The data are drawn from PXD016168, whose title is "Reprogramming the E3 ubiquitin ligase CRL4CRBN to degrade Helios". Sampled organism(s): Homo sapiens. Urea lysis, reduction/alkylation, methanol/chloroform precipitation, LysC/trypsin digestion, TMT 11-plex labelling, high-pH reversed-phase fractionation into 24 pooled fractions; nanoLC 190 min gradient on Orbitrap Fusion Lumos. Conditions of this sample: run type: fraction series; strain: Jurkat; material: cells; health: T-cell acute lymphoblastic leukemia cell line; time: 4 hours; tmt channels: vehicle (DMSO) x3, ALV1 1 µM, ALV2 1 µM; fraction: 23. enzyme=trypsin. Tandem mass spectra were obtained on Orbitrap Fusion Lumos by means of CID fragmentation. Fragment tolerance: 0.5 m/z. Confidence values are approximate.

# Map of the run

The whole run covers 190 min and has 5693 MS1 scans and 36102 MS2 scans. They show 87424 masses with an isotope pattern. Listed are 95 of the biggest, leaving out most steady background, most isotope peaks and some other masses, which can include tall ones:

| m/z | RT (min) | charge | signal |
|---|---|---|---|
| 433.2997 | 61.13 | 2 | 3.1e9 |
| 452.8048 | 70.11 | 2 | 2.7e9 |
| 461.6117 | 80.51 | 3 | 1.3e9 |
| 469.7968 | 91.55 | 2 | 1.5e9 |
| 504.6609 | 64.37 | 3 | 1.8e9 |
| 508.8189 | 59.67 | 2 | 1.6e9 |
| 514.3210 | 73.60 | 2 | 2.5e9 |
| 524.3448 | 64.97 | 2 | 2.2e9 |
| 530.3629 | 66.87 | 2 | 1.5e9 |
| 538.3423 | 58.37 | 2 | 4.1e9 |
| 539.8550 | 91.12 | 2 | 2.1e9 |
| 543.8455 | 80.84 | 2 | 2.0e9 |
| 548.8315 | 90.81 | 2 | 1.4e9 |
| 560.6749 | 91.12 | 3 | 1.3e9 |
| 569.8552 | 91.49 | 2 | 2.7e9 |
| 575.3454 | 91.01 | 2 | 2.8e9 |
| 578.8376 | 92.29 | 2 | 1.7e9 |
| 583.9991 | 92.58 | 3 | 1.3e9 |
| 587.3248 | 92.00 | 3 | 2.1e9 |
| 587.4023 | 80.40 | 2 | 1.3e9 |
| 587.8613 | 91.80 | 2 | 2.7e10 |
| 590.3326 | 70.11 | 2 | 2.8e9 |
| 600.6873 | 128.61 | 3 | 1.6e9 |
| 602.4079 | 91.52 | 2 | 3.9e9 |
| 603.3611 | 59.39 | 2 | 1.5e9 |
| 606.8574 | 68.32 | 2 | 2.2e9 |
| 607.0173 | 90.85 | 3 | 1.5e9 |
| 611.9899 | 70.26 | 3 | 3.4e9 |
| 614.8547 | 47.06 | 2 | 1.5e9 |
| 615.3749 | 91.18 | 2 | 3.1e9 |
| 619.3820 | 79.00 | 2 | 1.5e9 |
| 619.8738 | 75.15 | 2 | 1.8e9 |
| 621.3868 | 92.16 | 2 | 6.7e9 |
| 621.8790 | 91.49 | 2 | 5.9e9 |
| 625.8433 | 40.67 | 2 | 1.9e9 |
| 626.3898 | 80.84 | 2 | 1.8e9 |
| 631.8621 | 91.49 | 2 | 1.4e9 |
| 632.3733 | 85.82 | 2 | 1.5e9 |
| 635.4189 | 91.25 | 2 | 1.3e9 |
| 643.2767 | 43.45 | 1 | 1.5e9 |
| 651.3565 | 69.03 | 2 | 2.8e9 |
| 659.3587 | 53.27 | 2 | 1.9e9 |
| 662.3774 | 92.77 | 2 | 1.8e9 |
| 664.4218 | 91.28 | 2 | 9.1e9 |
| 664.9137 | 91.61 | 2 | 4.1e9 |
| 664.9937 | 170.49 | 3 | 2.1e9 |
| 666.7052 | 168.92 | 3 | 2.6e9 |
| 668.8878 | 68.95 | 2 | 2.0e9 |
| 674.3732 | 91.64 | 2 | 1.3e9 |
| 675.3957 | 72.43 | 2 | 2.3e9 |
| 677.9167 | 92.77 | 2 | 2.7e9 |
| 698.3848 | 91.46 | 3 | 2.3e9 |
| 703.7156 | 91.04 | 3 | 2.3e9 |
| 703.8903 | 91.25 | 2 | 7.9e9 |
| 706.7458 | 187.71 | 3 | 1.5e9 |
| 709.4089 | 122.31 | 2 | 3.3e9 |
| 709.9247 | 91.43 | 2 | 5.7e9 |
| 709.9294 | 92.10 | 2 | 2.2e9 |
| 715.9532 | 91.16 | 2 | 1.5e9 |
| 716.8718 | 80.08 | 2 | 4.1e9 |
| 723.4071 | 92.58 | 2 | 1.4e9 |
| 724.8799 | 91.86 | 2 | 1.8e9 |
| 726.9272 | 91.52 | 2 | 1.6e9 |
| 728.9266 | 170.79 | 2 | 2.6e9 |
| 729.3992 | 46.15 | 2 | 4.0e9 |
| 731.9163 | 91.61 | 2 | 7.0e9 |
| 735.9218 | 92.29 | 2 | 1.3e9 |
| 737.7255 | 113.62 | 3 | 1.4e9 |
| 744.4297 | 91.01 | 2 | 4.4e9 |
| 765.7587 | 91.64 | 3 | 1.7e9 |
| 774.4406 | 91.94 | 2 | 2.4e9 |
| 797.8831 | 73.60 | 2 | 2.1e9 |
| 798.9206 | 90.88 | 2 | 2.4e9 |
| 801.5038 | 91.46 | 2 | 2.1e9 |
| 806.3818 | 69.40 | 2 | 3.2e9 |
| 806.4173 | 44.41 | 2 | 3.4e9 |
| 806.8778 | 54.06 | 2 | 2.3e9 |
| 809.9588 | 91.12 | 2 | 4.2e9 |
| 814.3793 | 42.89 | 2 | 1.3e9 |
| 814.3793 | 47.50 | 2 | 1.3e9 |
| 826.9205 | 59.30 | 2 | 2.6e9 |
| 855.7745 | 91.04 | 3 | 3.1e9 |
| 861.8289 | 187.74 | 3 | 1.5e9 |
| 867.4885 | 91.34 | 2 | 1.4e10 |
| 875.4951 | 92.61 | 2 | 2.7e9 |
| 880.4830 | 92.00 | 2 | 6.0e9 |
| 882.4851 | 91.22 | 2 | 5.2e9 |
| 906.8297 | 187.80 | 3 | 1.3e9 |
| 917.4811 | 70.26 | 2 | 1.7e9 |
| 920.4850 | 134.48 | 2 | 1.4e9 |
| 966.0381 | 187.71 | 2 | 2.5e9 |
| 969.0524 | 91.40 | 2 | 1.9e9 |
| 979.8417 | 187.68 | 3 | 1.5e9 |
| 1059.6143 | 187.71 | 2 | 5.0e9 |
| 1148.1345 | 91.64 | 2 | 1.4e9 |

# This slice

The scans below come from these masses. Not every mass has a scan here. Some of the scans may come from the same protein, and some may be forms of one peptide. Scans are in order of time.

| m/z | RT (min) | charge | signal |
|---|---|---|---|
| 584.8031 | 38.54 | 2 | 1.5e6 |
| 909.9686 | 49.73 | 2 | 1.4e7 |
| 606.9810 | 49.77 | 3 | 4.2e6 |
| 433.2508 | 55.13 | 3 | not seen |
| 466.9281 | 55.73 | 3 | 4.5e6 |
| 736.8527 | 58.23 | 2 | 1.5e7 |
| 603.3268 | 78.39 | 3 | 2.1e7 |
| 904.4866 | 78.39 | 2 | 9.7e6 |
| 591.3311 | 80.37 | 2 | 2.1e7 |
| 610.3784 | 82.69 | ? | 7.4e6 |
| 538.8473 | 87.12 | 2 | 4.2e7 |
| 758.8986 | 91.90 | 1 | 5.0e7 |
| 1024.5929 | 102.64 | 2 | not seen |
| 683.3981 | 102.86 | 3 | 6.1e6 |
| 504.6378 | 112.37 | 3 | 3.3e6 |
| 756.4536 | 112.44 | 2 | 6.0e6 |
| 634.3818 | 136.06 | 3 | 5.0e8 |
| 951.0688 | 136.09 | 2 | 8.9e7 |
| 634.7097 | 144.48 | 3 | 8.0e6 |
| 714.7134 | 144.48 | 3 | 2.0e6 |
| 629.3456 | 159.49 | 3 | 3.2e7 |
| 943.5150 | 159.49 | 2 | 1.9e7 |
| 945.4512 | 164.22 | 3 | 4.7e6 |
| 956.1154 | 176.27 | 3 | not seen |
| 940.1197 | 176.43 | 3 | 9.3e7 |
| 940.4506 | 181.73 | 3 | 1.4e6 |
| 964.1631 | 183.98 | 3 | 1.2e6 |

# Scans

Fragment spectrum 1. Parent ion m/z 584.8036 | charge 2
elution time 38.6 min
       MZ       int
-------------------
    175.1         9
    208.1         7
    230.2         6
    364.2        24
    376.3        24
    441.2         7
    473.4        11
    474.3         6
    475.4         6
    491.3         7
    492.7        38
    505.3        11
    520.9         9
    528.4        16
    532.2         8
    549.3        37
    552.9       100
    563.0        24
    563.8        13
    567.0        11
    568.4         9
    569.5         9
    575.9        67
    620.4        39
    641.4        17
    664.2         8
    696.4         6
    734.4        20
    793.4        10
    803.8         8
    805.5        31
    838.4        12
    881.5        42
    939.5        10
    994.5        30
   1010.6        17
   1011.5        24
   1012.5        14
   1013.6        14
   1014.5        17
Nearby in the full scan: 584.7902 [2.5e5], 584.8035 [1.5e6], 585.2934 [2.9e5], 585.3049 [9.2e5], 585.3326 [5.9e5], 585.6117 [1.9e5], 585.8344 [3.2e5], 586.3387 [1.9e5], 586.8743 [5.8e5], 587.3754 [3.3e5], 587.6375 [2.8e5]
Putative peptide: [TMT6plex]-TC[Carbamidomethyl]ENFIR
Probability: 90%
Labelled peaks:
* 175.1 = y1
* 473.4 = b2-H2O
* 491.3 = b2
* 532.2 = y4-NH3
* 549.3 = y4
* 575.9 = precursor-H2O²⁺
* 620.4 = b3
* 734.4 = b4
* 838.4 = y6
* 881.5 = b5
* 994.5 = b6

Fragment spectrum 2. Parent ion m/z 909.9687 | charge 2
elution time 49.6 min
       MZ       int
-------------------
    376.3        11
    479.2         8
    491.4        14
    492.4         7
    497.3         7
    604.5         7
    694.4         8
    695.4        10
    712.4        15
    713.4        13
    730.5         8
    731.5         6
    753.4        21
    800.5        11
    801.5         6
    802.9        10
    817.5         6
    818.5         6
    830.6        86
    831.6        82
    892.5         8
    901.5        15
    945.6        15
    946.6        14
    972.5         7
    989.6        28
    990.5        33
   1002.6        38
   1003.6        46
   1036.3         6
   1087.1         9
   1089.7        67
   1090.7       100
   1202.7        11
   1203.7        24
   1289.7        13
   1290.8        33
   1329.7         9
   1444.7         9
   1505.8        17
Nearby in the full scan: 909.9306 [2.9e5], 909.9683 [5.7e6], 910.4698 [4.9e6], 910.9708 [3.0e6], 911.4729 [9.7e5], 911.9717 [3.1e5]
Putative peptide: NTVSQSISGDPEIDK[TMT6plex]
Probability: 99%
Labelled peaks:
* 376.3 = y1
* 491.4 = y2
* 604.5 = y3
* 712.4 = b7-H2O
* 730.5 = b7
* 800.5 = b8-NH3
* 801.5 = b8-NH3 13C
* 802.9 = y13²⁺
* 817.5 = b8
* 830.6 = y5
* 945.6 = y6
* 972.5 = b10-NH3
* 989.6 = b10
* 1002.6 = y7
* 1089.7 = y8
* 1202.7 = y9
* 1289.7 = y10

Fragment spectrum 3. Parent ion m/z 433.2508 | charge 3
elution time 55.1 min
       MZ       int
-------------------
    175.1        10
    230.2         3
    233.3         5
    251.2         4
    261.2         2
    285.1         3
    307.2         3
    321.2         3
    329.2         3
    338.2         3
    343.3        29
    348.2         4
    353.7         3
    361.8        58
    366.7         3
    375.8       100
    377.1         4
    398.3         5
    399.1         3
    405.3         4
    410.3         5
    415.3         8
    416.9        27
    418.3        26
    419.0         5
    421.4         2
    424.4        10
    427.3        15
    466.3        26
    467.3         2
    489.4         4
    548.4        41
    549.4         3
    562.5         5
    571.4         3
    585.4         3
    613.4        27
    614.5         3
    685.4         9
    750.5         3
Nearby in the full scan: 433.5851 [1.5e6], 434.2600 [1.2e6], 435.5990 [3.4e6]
Putative peptide: [TMT6plex]-VHFHLPYR
Probability: 98%
Labelled peaks:
* 175.1 = y1
* 329.2 = b1
* 338.2 = y2
* 343.3 = y5²⁺
* 375.8 = b4²⁺
* 416.9 = y6²⁺
* 418.3 = y3-NH3
* 427.3 = precursor-H2O³⁺
* 466.3 = b2
* 467.3 = b2 13C
* 548.4 = y4
* 549.4 = y4 13C
* 562.5 = b7²⁺
* 585.4 = a3
* 613.4 = b3
* 614.5 = b3 13C
* 685.4 = y5
* 750.5 = b4

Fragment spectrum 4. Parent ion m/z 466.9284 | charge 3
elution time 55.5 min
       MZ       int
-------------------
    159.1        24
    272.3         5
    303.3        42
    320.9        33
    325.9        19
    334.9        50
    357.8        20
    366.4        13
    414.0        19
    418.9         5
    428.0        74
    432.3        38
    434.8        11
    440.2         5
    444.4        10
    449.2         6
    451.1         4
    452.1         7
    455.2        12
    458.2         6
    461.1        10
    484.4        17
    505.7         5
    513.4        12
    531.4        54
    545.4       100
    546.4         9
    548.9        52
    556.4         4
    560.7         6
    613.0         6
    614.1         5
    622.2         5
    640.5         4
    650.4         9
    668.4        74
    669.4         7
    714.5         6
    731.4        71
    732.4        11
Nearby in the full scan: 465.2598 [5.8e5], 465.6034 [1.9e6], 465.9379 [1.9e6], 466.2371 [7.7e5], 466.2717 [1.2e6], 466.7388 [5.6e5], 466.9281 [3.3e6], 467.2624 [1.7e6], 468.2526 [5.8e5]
Putative peptide: [TMT6plex]-TLSHWIEQR
Probability: 99%
Labelled peaks:
* 159.1 = immonium W
* 303.3 = y2 or a1
* 325.9 = b4-H2O²⁺
* 334.9 = b4²⁺
* 366.4 = y5²⁺
* 418.9 = b5-H2O²⁺
* 428.0 = b5²⁺
* 432.3 = y3
* 434.8 = y6²⁺
* 444.4 = b2
* 461.1 = precursor-H2O³⁺
* 484.4 = b6²⁺
* 513.4 = b3-H2O
* 531.4 = b3
* 545.4 = y4
* 546.4 = y4 13C
* 548.9 = b7²⁺
* 613.0 = b8²⁺
* 650.4 = b4-H2O
* 668.4 = b4
* 669.4 = b4 13C
* 714.5 = y5-NH3
* 731.4 = y5
* 732.4 = y5 13C

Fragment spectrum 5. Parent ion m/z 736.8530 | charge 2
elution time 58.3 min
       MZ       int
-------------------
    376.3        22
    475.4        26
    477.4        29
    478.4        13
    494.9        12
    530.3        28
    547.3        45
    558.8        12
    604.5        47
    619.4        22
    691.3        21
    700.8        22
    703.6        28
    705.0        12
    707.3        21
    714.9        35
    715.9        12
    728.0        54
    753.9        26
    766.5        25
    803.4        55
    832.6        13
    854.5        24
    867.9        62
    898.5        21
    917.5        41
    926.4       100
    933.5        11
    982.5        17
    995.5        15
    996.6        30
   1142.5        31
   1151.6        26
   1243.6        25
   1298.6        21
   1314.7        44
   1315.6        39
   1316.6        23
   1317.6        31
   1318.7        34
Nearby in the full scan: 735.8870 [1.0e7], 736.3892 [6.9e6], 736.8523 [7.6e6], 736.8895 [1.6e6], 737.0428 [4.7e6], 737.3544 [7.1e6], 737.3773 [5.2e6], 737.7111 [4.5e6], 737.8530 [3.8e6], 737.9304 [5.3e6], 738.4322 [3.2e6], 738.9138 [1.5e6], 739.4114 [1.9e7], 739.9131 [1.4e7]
Putative peptide: [TMT6plex]-TC[Carbamidomethyl]QFC[Carbamidomethyl]PQFR
Probability: 99%
Labelled peaks:
* 530.3 = y4-NH3
* 547.3 = y4
* 619.4 = b3
* 707.3 = y5
* 728.0 = precursor-H2O²⁺
* 766.5 = b4
* 854.5 = y6
* 926.4 = b5
* 982.5 = y7
* 1142.5 = y8
* 1151.6 = b7
* 1298.6 = b8

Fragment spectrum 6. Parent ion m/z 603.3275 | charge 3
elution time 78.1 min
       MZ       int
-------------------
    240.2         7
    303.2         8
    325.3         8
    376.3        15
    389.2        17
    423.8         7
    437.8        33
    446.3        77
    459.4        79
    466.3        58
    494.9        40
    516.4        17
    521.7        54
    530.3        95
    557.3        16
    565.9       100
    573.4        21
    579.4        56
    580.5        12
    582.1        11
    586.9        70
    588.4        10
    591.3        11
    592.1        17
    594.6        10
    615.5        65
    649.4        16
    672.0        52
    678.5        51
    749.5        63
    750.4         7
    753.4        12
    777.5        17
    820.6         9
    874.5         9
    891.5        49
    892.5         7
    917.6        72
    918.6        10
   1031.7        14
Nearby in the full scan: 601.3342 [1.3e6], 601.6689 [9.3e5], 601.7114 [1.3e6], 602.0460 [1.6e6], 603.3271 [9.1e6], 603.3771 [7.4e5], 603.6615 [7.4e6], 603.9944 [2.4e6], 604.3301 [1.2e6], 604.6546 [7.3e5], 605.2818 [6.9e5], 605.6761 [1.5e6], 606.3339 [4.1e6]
Putative peptide: [TMT6plex]-YQQQNPAAVLYQR
Probability: 99%
Labelled peaks:
* 303.2 = y2
* 325.3 = b3²⁺
* 389.2 = b4²⁺
* 459.4 = y8²⁺
* 466.3 = y3
* 494.9 = b6²⁺
* 516.4 = y9²⁺
* 530.3 = b7²⁺
* 565.9 = b8²⁺
* 579.4 = y4
* 615.5 = b9²⁺
* 649.4 = b3
* 672.0 = b10²⁺
* 678.5 = y5
* 749.5 = y6
* 750.4 = y6 13C
* 753.4 = b11²⁺
* 777.5 = b4
* 820.6 = y7
* 874.5 = b5-NH3
* 891.5 = b5
* 892.5 = b5 13C
* 917.6 = y8
* 918.6 = y8 13C
* 1031.7 = y9

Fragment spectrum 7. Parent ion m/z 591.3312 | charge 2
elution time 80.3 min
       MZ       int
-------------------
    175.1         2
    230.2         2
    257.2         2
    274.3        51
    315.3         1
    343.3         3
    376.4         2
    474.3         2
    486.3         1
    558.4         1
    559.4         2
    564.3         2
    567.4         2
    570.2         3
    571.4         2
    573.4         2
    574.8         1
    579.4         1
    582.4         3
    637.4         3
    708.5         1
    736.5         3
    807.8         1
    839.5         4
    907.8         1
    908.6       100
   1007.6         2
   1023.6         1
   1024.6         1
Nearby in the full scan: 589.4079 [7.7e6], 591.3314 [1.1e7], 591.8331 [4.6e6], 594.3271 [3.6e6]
Putative peptide: [TMT6plex]-IMYVGDVR
Probability: 99%
Labelled peaks:
* 175.1 = y1
* 257.2 = y2-NH3
* 274.3 = y2
* 315.3 = a1
* 343.3 = b1
* 474.3 = b2
* 582.4 = precursor-H2O²⁺
* 637.4 = b3
* 736.5 = b4
* 839.5 = y7
* 908.6 = b6
* 1007.6 = b7

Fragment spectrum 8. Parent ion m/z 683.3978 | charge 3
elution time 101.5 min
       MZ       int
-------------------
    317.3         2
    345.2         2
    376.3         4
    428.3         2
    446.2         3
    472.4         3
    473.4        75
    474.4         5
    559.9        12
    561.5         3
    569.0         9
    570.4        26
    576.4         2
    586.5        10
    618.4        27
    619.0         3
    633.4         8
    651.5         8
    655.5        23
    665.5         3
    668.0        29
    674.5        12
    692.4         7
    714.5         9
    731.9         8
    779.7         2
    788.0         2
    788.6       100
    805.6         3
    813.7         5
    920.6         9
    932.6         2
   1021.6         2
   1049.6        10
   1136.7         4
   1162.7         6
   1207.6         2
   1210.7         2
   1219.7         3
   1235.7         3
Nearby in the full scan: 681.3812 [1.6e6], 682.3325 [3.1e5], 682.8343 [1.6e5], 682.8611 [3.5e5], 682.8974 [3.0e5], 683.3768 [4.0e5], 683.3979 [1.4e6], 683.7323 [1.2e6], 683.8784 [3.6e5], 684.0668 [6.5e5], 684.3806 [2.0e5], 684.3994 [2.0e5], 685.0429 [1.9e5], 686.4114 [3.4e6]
Putative peptide: [TMT6plex]-YIATNGESAVVQLPK[TMT6plex]
Probability: 90%
Labelled peaks:
* 376.3 = y1
* 473.4 = y2
* 474.4 = y2 13C
* 559.9 = b9-H2O²⁺
* 569.0 = b9²⁺
* 586.5 = y3
* 618.4 = b10²⁺
* 668.0 = b11²⁺
* 714.5 = y4
* 731.9 = b12²⁺
* 779.7 = b13-H2O²⁺
* 788.6 = b13²⁺
* 813.7 = y5
* 1136.7 = b9
* 1235.7 = b10

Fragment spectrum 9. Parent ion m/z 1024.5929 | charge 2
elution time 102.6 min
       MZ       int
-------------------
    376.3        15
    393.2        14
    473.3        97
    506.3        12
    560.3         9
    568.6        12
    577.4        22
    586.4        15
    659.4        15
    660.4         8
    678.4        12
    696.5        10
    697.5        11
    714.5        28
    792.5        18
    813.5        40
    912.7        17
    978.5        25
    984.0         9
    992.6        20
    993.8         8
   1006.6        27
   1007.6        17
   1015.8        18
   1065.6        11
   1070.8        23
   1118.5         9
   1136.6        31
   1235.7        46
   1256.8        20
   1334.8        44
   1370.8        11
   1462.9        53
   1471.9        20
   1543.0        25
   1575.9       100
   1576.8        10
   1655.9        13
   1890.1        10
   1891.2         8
Same neutral mass as scan 8, at another charge. Recurring here: that scan's b9, b10, y1, y2, y3, y4 and y5.
Putative peptide: [TMT6plex]-YIATNGESAVVQLPK[TMT6plex]
Probability: 99%
Labelled peaks:
* 376.3 = y1
* 393.2 = b1
* 473.3 = y2
* 506.3 = b2
* 577.4 = b3
* 586.4 = y3
* 678.4 = b4
* 696.5 = y4-H2O
* 697.5 = y4-NH3
* 714.5 = y4
* 792.5 = b5
* 813.5 = y5
* 912.7 = y6
* 978.5 = b7
* 1015.8 = precursor-H2O²⁺
* 1065.6 = b8
* 1070.8 = y8
* 1118.5 = b9-H2O
* 1136.6 = b9
* 1235.7 = b10
* 1256.8 = y10
* 1334.8 = b11
* 1370.8 = y11
* 1462.9 = b12
* 1471.9 = y12
* 1543.0 = y13
* 1575.9 = b13
* 1576.8 = b13 13C
* 1655.9 = y14 or b14-NH3

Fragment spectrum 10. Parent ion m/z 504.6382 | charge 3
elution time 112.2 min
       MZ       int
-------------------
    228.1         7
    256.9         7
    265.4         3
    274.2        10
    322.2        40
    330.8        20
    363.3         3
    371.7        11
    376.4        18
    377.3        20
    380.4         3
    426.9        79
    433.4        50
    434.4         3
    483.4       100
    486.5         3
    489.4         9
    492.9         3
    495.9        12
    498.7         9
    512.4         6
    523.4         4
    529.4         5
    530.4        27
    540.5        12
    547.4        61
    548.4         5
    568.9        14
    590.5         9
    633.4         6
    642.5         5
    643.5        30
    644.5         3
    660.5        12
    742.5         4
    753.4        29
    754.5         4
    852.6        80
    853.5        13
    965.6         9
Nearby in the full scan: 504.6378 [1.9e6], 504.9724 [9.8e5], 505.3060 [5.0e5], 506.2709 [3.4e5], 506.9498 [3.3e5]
Putative peptide: [TMT6plex]-VNFYVINGK[TMT6plex]
Probability: 99%
Labelled peaks:
* 274.2 = y3²⁺
* 330.8 = y4²⁺
* 376.4 = y1
* 377.3 = b4²⁺
* 380.4 = y5²⁺
* 426.9 = b5²⁺
* 433.4 = y2
* 434.4 = y2 13C
* 483.4 = b6²⁺
* 498.7 = precursor-H2O³⁺
* 529.4 = y3-H2O
* 530.4 = y3-NH3
* 540.5 = b7²⁺
* 547.4 = y3
* 548.4 = y3 13C
* 568.9 = b8²⁺
* 590.5 = b3
* 643.5 = y4-NH3
* 644.5 = y4-NH3 13C
* 660.5 = y4
* 742.5 = y5-NH3
* 753.4 = b4
* 754.5 = b4 13C
* 852.6 = b5
* 853.5 = b5 13C
* 965.6 = b6

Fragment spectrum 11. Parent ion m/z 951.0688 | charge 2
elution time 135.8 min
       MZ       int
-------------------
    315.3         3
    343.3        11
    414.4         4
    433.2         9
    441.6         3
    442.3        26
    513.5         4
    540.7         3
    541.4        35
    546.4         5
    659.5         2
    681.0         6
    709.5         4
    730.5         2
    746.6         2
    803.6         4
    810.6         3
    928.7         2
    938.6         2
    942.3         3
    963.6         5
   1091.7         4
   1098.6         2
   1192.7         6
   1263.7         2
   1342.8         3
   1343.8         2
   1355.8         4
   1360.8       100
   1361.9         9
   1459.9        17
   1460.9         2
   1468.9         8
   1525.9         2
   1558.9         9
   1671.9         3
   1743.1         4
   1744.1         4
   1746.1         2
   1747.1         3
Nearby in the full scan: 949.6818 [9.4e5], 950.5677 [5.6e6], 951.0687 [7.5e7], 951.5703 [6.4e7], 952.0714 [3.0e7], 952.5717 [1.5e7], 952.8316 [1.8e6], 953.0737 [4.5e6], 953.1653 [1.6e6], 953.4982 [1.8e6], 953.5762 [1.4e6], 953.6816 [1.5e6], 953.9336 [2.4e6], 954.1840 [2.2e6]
Putative peptide: [TMT6plex]-LVVPATQC[Carbamidomethyl]GSLIGK[TMT6plex]
Probability: 99%
Labelled peaks:
* 315.3 = a1
* 343.3 = b1
* 414.4 = a2
* 433.2 = y2
* 442.3 = b2
* 513.5 = a3
* 541.4 = b3
* 546.4 = y3
* 659.5 = y4
* 681.0 = y11²⁺
* 709.5 = b5
* 730.5 = y12²⁺
* 746.6 = y5
* 803.6 = y6
* 810.6 = b6
* 938.6 = b7
* 942.3 = precursor-H2O²⁺
* 963.6 = y7
* 1091.7 = y8
* 1098.6 = b8
* 1192.7 = y9
* 1263.7 = y10
* 1342.8 = y11-H2O
* 1355.8 = b11
* 1360.8 = y11
* 1361.9 = y11 13C
* 1459.9 = y12
* 1460.9 = y12 13C
* 1468.9 = b12
* 1525.9 = b13
* 1558.9 = y13

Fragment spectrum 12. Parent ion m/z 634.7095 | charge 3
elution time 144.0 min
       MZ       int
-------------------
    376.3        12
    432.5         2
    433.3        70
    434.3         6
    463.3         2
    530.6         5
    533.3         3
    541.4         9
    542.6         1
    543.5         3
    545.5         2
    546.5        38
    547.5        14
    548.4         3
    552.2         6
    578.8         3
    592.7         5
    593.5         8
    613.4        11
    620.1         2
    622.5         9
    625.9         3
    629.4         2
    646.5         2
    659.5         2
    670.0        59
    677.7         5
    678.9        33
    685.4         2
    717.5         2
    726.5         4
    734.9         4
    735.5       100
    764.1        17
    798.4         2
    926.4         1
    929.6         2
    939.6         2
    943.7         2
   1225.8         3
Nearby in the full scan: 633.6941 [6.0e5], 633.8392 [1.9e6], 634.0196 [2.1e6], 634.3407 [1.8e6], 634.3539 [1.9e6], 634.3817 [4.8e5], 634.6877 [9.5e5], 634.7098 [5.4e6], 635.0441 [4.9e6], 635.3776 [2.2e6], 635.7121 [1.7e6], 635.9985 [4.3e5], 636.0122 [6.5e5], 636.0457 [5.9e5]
Compared with scan 11, this peptide measures about 0.98 Da heavier. The peaks in common include scan 11's b3, y2, y3 and y4.
Putative peptide: [TMT6plex]-LVVPATQ[Deamidated]C[Carbamidomethyl]GSLIGK[TMT6plex]
Probability: 85%
Labelled peaks:
* 376.3 = y1
* 433.3 = y2
* 434.3 = y2 13C
* 541.4 = b3
* 542.6 = b3 13C
* 546.5 = y3
* 547.5 = y3 13C
* 578.8 = b9²⁺
* 613.4 = b10-H2O²⁺
* 622.5 = b10²⁺
* 659.5 = y4
* 670.0 = b11-H2O²⁺
* 678.9 = b11²⁺
* 726.5 = b12-H2O²⁺
* 735.5 = b12²⁺
* 764.1 = b13²⁺
* 939.6 = b7
* 1225.8 = b10-H2O

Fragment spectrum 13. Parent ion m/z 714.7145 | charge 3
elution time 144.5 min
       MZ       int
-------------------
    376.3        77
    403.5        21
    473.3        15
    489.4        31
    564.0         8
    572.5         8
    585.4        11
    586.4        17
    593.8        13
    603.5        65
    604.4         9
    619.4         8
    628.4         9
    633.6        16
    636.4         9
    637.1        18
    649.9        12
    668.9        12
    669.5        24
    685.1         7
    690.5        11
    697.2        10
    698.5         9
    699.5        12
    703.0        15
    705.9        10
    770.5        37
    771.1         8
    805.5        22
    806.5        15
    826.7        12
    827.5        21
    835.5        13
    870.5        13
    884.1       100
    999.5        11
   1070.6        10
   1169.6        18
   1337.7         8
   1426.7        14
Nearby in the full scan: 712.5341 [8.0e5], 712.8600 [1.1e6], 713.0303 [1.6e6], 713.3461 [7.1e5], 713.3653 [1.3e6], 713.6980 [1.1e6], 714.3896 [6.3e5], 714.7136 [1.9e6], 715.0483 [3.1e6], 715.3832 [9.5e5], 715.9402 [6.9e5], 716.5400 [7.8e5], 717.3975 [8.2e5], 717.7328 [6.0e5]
Putative peptide: TTGNVYAYEAVEQLNIK[TMT6plex]
Probability: 99%
Labelled peaks:
* 376.3 = y1
* 473.3 = b5
* 489.4 = y2
* 572.5 = y8²⁺
* 585.4 = b11²⁺ or y3-H2O
* 586.4 = y3-NH3
* 603.5 = y3
* 604.4 = y3 13C
* 619.4 = b6-NH3
* 636.4 = b6
* 637.1 = y9²⁺
* 649.9 = b12²⁺
* 698.5 = y4-H2O
* 699.5 = y4-NH3
* 770.5 = b14²⁺
* 827.5 = b15²⁺ or y5-NH3
* 835.5 = y12²⁺
* 870.5 = b8
* 884.1 = b16²⁺
* 999.5 = b9
* 1070.6 = b10
* 1169.6 = b11
* 1426.7 = b13

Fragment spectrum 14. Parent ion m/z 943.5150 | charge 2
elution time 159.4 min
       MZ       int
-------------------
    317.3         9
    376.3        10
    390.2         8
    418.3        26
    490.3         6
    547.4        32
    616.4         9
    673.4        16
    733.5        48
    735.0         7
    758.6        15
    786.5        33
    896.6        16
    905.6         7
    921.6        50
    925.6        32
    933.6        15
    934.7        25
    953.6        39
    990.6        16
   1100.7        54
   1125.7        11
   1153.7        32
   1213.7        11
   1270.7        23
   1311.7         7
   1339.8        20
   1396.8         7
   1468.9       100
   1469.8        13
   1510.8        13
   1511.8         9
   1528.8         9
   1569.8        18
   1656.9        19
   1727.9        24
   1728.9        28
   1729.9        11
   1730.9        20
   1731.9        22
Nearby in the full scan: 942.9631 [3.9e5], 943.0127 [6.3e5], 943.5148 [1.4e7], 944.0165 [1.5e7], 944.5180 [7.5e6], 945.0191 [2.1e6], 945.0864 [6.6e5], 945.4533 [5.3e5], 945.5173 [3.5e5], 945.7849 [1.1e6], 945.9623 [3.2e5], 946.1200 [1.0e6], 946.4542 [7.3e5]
Putative peptide: [TMT6plex]-STPTGLFGYWGNK[TMT6plex]
Probability: 99%
Labelled peaks:
* 317.3 = b1
* 376.3 = y1
* 390.2 = a2
* 418.3 = b2
* 490.3 = y2
* 547.4 = y3
* 616.4 = b4
* 673.4 = b5
* 733.5 = y4
* 735.0 = y11²⁺
* 758.6 = a6
* 786.5 = b6
* 896.6 = y5
* 905.6 = a7
* 933.6 = b7
* 934.7 = precursor-H2O²⁺
* 953.6 = y6
* 990.6 = b8
* 1100.7 = y7
* 1125.7 = a9
* 1153.7 = b9
* 1213.7 = y8
* 1270.7 = y9
* 1311.7 = a10
* 1339.8 = b10
* 1396.8 = b11
* 1468.9 = y11
* 1469.8 = y11 13C
* 1510.8 = b12
* 1511.8 = b12 13C
* 1569.8 = y12

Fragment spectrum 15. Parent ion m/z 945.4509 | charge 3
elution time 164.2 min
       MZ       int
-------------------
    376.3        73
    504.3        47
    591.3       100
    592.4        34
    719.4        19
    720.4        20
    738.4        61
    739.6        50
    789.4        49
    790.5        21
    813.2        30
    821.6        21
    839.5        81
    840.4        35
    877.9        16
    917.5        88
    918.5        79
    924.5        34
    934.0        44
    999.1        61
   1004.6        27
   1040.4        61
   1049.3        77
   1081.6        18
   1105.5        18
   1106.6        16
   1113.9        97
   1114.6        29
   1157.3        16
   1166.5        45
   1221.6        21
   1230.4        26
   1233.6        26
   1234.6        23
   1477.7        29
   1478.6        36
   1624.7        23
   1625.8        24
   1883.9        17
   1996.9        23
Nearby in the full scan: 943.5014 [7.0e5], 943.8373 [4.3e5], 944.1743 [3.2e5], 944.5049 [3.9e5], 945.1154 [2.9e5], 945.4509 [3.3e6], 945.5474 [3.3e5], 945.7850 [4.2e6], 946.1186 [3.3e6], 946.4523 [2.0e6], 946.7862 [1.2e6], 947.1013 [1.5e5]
Putative peptide: [TMT6plex]-WC[Carbamidomethyl]NVQSTQDEFEELTM[Oxidation]SQK[TMT6plex]
Probability: 99%
Labelled peaks:
* 376.3 = y1
* 504.3 = y2
* 591.3 = y3
* 592.4 = y3 13C
* 720.4 = y4-H2O
* 738.4 = y4
* 789.4 = b4
* 790.5 = b4 13C
* 813.2 = b11²⁺
* 821.6 = y5-H2O
* 839.5 = y5
* 840.4 = y5 13C
* 917.5 = b5
* 1004.6 = b6
* 1049.3 = b15²⁺
* 1081.6 = y7
* 1105.5 = b7
* 1113.9 = b16-H2O²⁺
* 1157.3 = b17-H2O²⁺
* 1230.4 = b18²⁺
* 1233.6 = b8
* 1234.6 = b8 13C
* 1477.7 = b10
* 1624.7 = b11
* 1625.8 = b11 13C

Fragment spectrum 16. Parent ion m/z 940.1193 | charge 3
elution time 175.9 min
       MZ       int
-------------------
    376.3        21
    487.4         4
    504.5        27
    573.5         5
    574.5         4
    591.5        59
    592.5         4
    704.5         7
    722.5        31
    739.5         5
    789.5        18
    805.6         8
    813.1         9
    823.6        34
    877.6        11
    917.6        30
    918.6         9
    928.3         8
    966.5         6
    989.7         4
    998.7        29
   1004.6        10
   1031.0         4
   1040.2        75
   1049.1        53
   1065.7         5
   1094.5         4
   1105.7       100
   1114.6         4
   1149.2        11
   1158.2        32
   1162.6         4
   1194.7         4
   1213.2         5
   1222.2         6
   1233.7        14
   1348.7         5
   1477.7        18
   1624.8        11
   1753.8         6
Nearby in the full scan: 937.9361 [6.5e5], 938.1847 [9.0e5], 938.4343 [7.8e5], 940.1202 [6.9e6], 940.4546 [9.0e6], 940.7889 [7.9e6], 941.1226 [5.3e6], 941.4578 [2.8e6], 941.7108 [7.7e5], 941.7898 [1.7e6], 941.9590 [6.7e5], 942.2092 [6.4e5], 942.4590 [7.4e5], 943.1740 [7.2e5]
Against scan 15, the neutral mass is about 15.99 Da lighter. Recurring here: that scan's b8, b10, b11, b11²⁺, b15²⁺, y1, y2 and y3. Shifted by that mass, divided by the ion's charge: that scan's b18²⁺ to 1222.2, y4 to 722.5, y5 to 823.6, y7 to 1065.7.
Putative peptide: [TMT6plex]-WC[Carbamidomethyl]NVQSTQDEFEELTMSQK[TMT6plex]
Probability: 99%
Labelled peaks:
* 376.3 = y1
* 487.4 = y2-NH3
* 504.5 = y2
* 573.5 = y3-H2O
* 591.5 = y3
* 592.5 = y3 13C
* 704.5 = y4-H2O
* 722.5 = y4
* 739.5 = b10²⁺
* 789.5 = b4
* 805.6 = y5-H2O
* 813.1 = b11²⁺
* 823.6 = y5
* 877.6 = b12²⁺
* 917.6 = b5
* 989.7 = b14-H2O²⁺
* 998.7 = b14²⁺
* 1004.6 = b6
* 1040.2 = b15-H2O²⁺
* 1049.1 = b15²⁺
* 1065.7 = y7
* 1105.7 = b16-H2O²⁺ or b7
* 1114.6 = b16²⁺
* 1149.2 = b17-H2O²⁺
* 1158.2 = b17²⁺
* 1194.7 = y8
* 1213.2 = b18-H2O²⁺
* 1222.2 = b18²⁺
* 1233.7 = b8
* 1348.7 = b9
* 1477.7 = b10
* 1624.8 = b11
* 1753.8 = b12

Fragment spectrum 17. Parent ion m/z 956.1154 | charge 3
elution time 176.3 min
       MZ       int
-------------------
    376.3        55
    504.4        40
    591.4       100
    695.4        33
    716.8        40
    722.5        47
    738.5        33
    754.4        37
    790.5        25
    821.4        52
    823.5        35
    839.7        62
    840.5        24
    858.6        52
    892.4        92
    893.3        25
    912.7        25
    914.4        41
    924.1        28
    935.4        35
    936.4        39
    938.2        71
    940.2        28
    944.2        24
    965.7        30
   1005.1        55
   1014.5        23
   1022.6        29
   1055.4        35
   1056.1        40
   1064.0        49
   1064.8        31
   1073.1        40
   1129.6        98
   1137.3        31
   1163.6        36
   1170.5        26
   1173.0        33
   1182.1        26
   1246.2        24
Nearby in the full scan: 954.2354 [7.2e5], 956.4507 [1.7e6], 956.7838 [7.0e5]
Relative to scan 15, this peptide measures about 31.99 Da heavier. The peaks in common include scan 15's y1, y2, y3, y4 and y5. Moved by the same mass, divided by the ion's charge: scan 15's b4 to 821.4, b18²⁺ to 1246.2.
Putative peptide: [TMT6plex]-W[Dioxidation]C[Carbamidomethyl]NVQSTQDEFEELTM[Oxidation]SQK[TMT6plex]
Probability: 85%
Labelled peaks:
* 376.3 = y1
* 504.4 = y2
* 591.4 = y3
* 722.5 = b3
* 738.5 = y4
* 821.4 = b4
* 839.7 = y5
* 1014.5 = b14²⁺ or y15-H2O²⁺
* 1056.1 = b15-H2O²⁺
* 1073.1 = y16²⁺
* 1182.1 = b17²⁺
* 1246.2 = b18²⁺

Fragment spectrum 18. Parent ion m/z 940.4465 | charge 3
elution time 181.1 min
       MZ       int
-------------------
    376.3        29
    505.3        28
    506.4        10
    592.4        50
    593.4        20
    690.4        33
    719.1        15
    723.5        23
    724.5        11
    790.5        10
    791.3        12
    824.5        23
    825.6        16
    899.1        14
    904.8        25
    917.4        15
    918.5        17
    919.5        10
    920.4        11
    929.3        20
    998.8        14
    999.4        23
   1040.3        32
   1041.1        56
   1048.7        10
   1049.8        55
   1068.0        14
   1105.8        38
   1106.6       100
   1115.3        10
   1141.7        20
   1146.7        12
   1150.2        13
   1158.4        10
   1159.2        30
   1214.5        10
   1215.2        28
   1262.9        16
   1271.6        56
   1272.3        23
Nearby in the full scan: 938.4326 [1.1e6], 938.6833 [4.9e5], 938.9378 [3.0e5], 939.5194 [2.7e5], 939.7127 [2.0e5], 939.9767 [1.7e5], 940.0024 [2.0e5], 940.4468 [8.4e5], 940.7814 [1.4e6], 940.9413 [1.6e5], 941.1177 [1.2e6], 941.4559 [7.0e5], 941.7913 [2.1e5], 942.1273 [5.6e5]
Against scan 16, this peptide measures about 0.98 Da heavier. Recurring here: that scan's b5, b14²⁺, b17²⁺ and y1.
Putative peptide: [TMT6plex]-WC[Carbamidomethyl]NVQSTQDEFEELTMSQ[Deamidated]K[TMT6plex]
Probability: 90%
Labelled peaks:
* 376.3 = y1
* 505.3 = y2
* 506.4 = y2 13C
* 592.4 = y3
* 593.4 = y3 13C
* 690.4 = b3
* 723.5 = y4
* 724.5 = y4 13C
* 824.5 = y5
* 825.6 = y5 13C
* 917.4 = b5
* 998.8 = b14²⁺
* 1040.3 = b15-H2O²⁺
* 1105.8 = b16-H2O²⁺
* 1158.4 = b17²⁺

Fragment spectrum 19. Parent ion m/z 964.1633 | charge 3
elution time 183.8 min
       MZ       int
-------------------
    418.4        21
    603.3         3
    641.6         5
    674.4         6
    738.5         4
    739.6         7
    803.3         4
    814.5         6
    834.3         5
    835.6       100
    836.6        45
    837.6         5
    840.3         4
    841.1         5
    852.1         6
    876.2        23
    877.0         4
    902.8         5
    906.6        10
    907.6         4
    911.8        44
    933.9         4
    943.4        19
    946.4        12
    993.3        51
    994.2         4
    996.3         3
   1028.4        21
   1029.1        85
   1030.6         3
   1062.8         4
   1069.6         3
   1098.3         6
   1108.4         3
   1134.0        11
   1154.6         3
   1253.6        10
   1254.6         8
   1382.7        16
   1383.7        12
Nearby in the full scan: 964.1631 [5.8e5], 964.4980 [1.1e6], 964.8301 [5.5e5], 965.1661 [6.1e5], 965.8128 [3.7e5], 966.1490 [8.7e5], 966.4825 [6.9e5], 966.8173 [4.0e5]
Putative peptide: [TMT6plex]-EVYTDMWVEPEAAAYAPPPPAK[TMT6plex]
Probability: 90%
Labelled peaks:
* 418.4 = y6²⁺
* 641.6 = y4
* 738.5 = y5
* 835.6 = y6
* 836.6 = y6 13C
* 876.2 = b13²⁺
* 906.6 = y7
* 907.6 = y7 13C
* 911.8 = b14²⁺
* 993.3 = b15²⁺
* 1028.4 = b16²⁺
* 1069.6 = y8
* 1154.6 = b7
* 1253.6 = b8
* 1254.6 = b8 13C
* 1382.7 = b9
* 1383.7 = b9 13C

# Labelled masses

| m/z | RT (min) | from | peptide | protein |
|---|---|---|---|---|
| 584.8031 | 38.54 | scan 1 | [TMT6plex]-TC[Carbamidomethyl]ENFIR | PPIL2 |
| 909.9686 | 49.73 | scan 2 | NTVSQSISGDPEIDK[TMT6plex] | EIF2A |
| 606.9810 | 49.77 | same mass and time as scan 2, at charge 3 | NTVSQSISGDPEIDK[TMT6plex] | EIF2A |
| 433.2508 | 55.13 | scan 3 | [TMT6plex]-VHFHLPYR | ZC3HAV1 (or a close relative) |
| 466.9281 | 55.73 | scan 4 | [TMT6plex]-TLSHWIEQR | TANGO6 |
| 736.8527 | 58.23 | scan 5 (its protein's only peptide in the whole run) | [TMT6plex]-TC[Carbamidomethyl]QFC[Carbamidomethyl]PQFR | TNFAIP3 (rests on one peptide) |
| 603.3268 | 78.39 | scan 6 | [TMT6plex]-YQQQNPAAVLYQR | NFATC2 |
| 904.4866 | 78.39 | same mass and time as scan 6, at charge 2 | [TMT6plex]-YQQQNPAAVLYQR | NFATC2 |
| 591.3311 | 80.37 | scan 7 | [TMT6plex]-IMYVGDVR | DNMT3A |
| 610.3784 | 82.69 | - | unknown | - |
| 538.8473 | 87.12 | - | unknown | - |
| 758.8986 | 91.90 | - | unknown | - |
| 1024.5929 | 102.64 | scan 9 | [TMT6plex]-YIATNGESAVVQLPK[TMT6plex] | EIF2A |
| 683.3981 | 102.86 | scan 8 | [TMT6plex]-YIATNGESAVVQLPK[TMT6plex] | EIF2A |
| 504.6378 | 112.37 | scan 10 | [TMT6plex]-VNFYVINGK[TMT6plex] | NFATC2 |
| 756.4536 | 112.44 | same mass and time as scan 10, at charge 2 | [TMT6plex]-VNFYVINGK[TMT6plex] | NFATC2 |
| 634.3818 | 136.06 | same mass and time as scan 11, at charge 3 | [TMT6plex]-LVVPATQC[Carbamidomethyl]GSLIGK[TMT6plex] | PCBP1 |
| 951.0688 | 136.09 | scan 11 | [TMT6plex]-LVVPATQC[Carbamidomethyl]GSLIGK[TMT6plex] | PCBP1 |
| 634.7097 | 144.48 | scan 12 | [TMT6plex]-LVVPATQ[Deamidated]C[Carbamidomethyl]GSLIGK[TMT6plex] | PCBP1 |
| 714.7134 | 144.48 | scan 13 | TTGNVYAYEAVEQLNIK[TMT6plex] | PPIL2 |
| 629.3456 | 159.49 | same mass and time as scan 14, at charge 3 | [TMT6plex]-STPTGLFGYWGNK[TMT6plex] | INPP5K |
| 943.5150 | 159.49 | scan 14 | [TMT6plex]-STPTGLFGYWGNK[TMT6plex] | INPP5K |
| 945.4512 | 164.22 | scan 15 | [TMT6plex]-WC[Carbamidomethyl]NVQSTQDEFEELTM[Oxidation]SQK[TMT6plex] | DCK |
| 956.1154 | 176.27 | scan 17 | [TMT6plex]-W[Dioxidation]C[Carbamidomethyl]NVQSTQDEFEELTM[Oxidation]SQK[TMT6plex] | DCK |
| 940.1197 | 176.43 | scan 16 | [TMT6plex]-WC[Carbamidomethyl]NVQSTQDEFEELTMSQK[TMT6plex] | DCK |
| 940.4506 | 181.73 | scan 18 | [TMT6plex]-WC[Carbamidomethyl]NVQSTQDEFEELTMSQ[Deamidated]K[TMT6plex] | DCK |
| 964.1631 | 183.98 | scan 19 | [TMT6plex]-EVYTDMWVEPEAAAYAPPPPAK[TMT6plex] | DNMT3A |

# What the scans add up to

- Scans 1 and 13: 2 peptides of RING-type E3 ubiquitin-protein ligase PPIL2 (PPIL2, Q13356). These scans cover residues 121-137 and 303-309 of its 520 residues.
- Scans 2, 8 and 9: 2 peptides of Eukaryotic translation initiation factor 2A (EIF2A, Q9BY44). These scans cover residues 258-272 and 521-535 of its 585 residues.
- Scans 6 and 10: 2 peptides of Nuclear factor of activated T-cells, cytoplasmic 2 (NFATC2, Q13469). These scans cover residues 656-664 and 742-754 of its 925 residues.
- Scans 7 and 19: 2 peptides of DNA (cytosine-5)-methyltransferase 3A (DNMT3A, Q9Y6K1). These scans cover residues 434-455 and 681-688 of its 912 residues.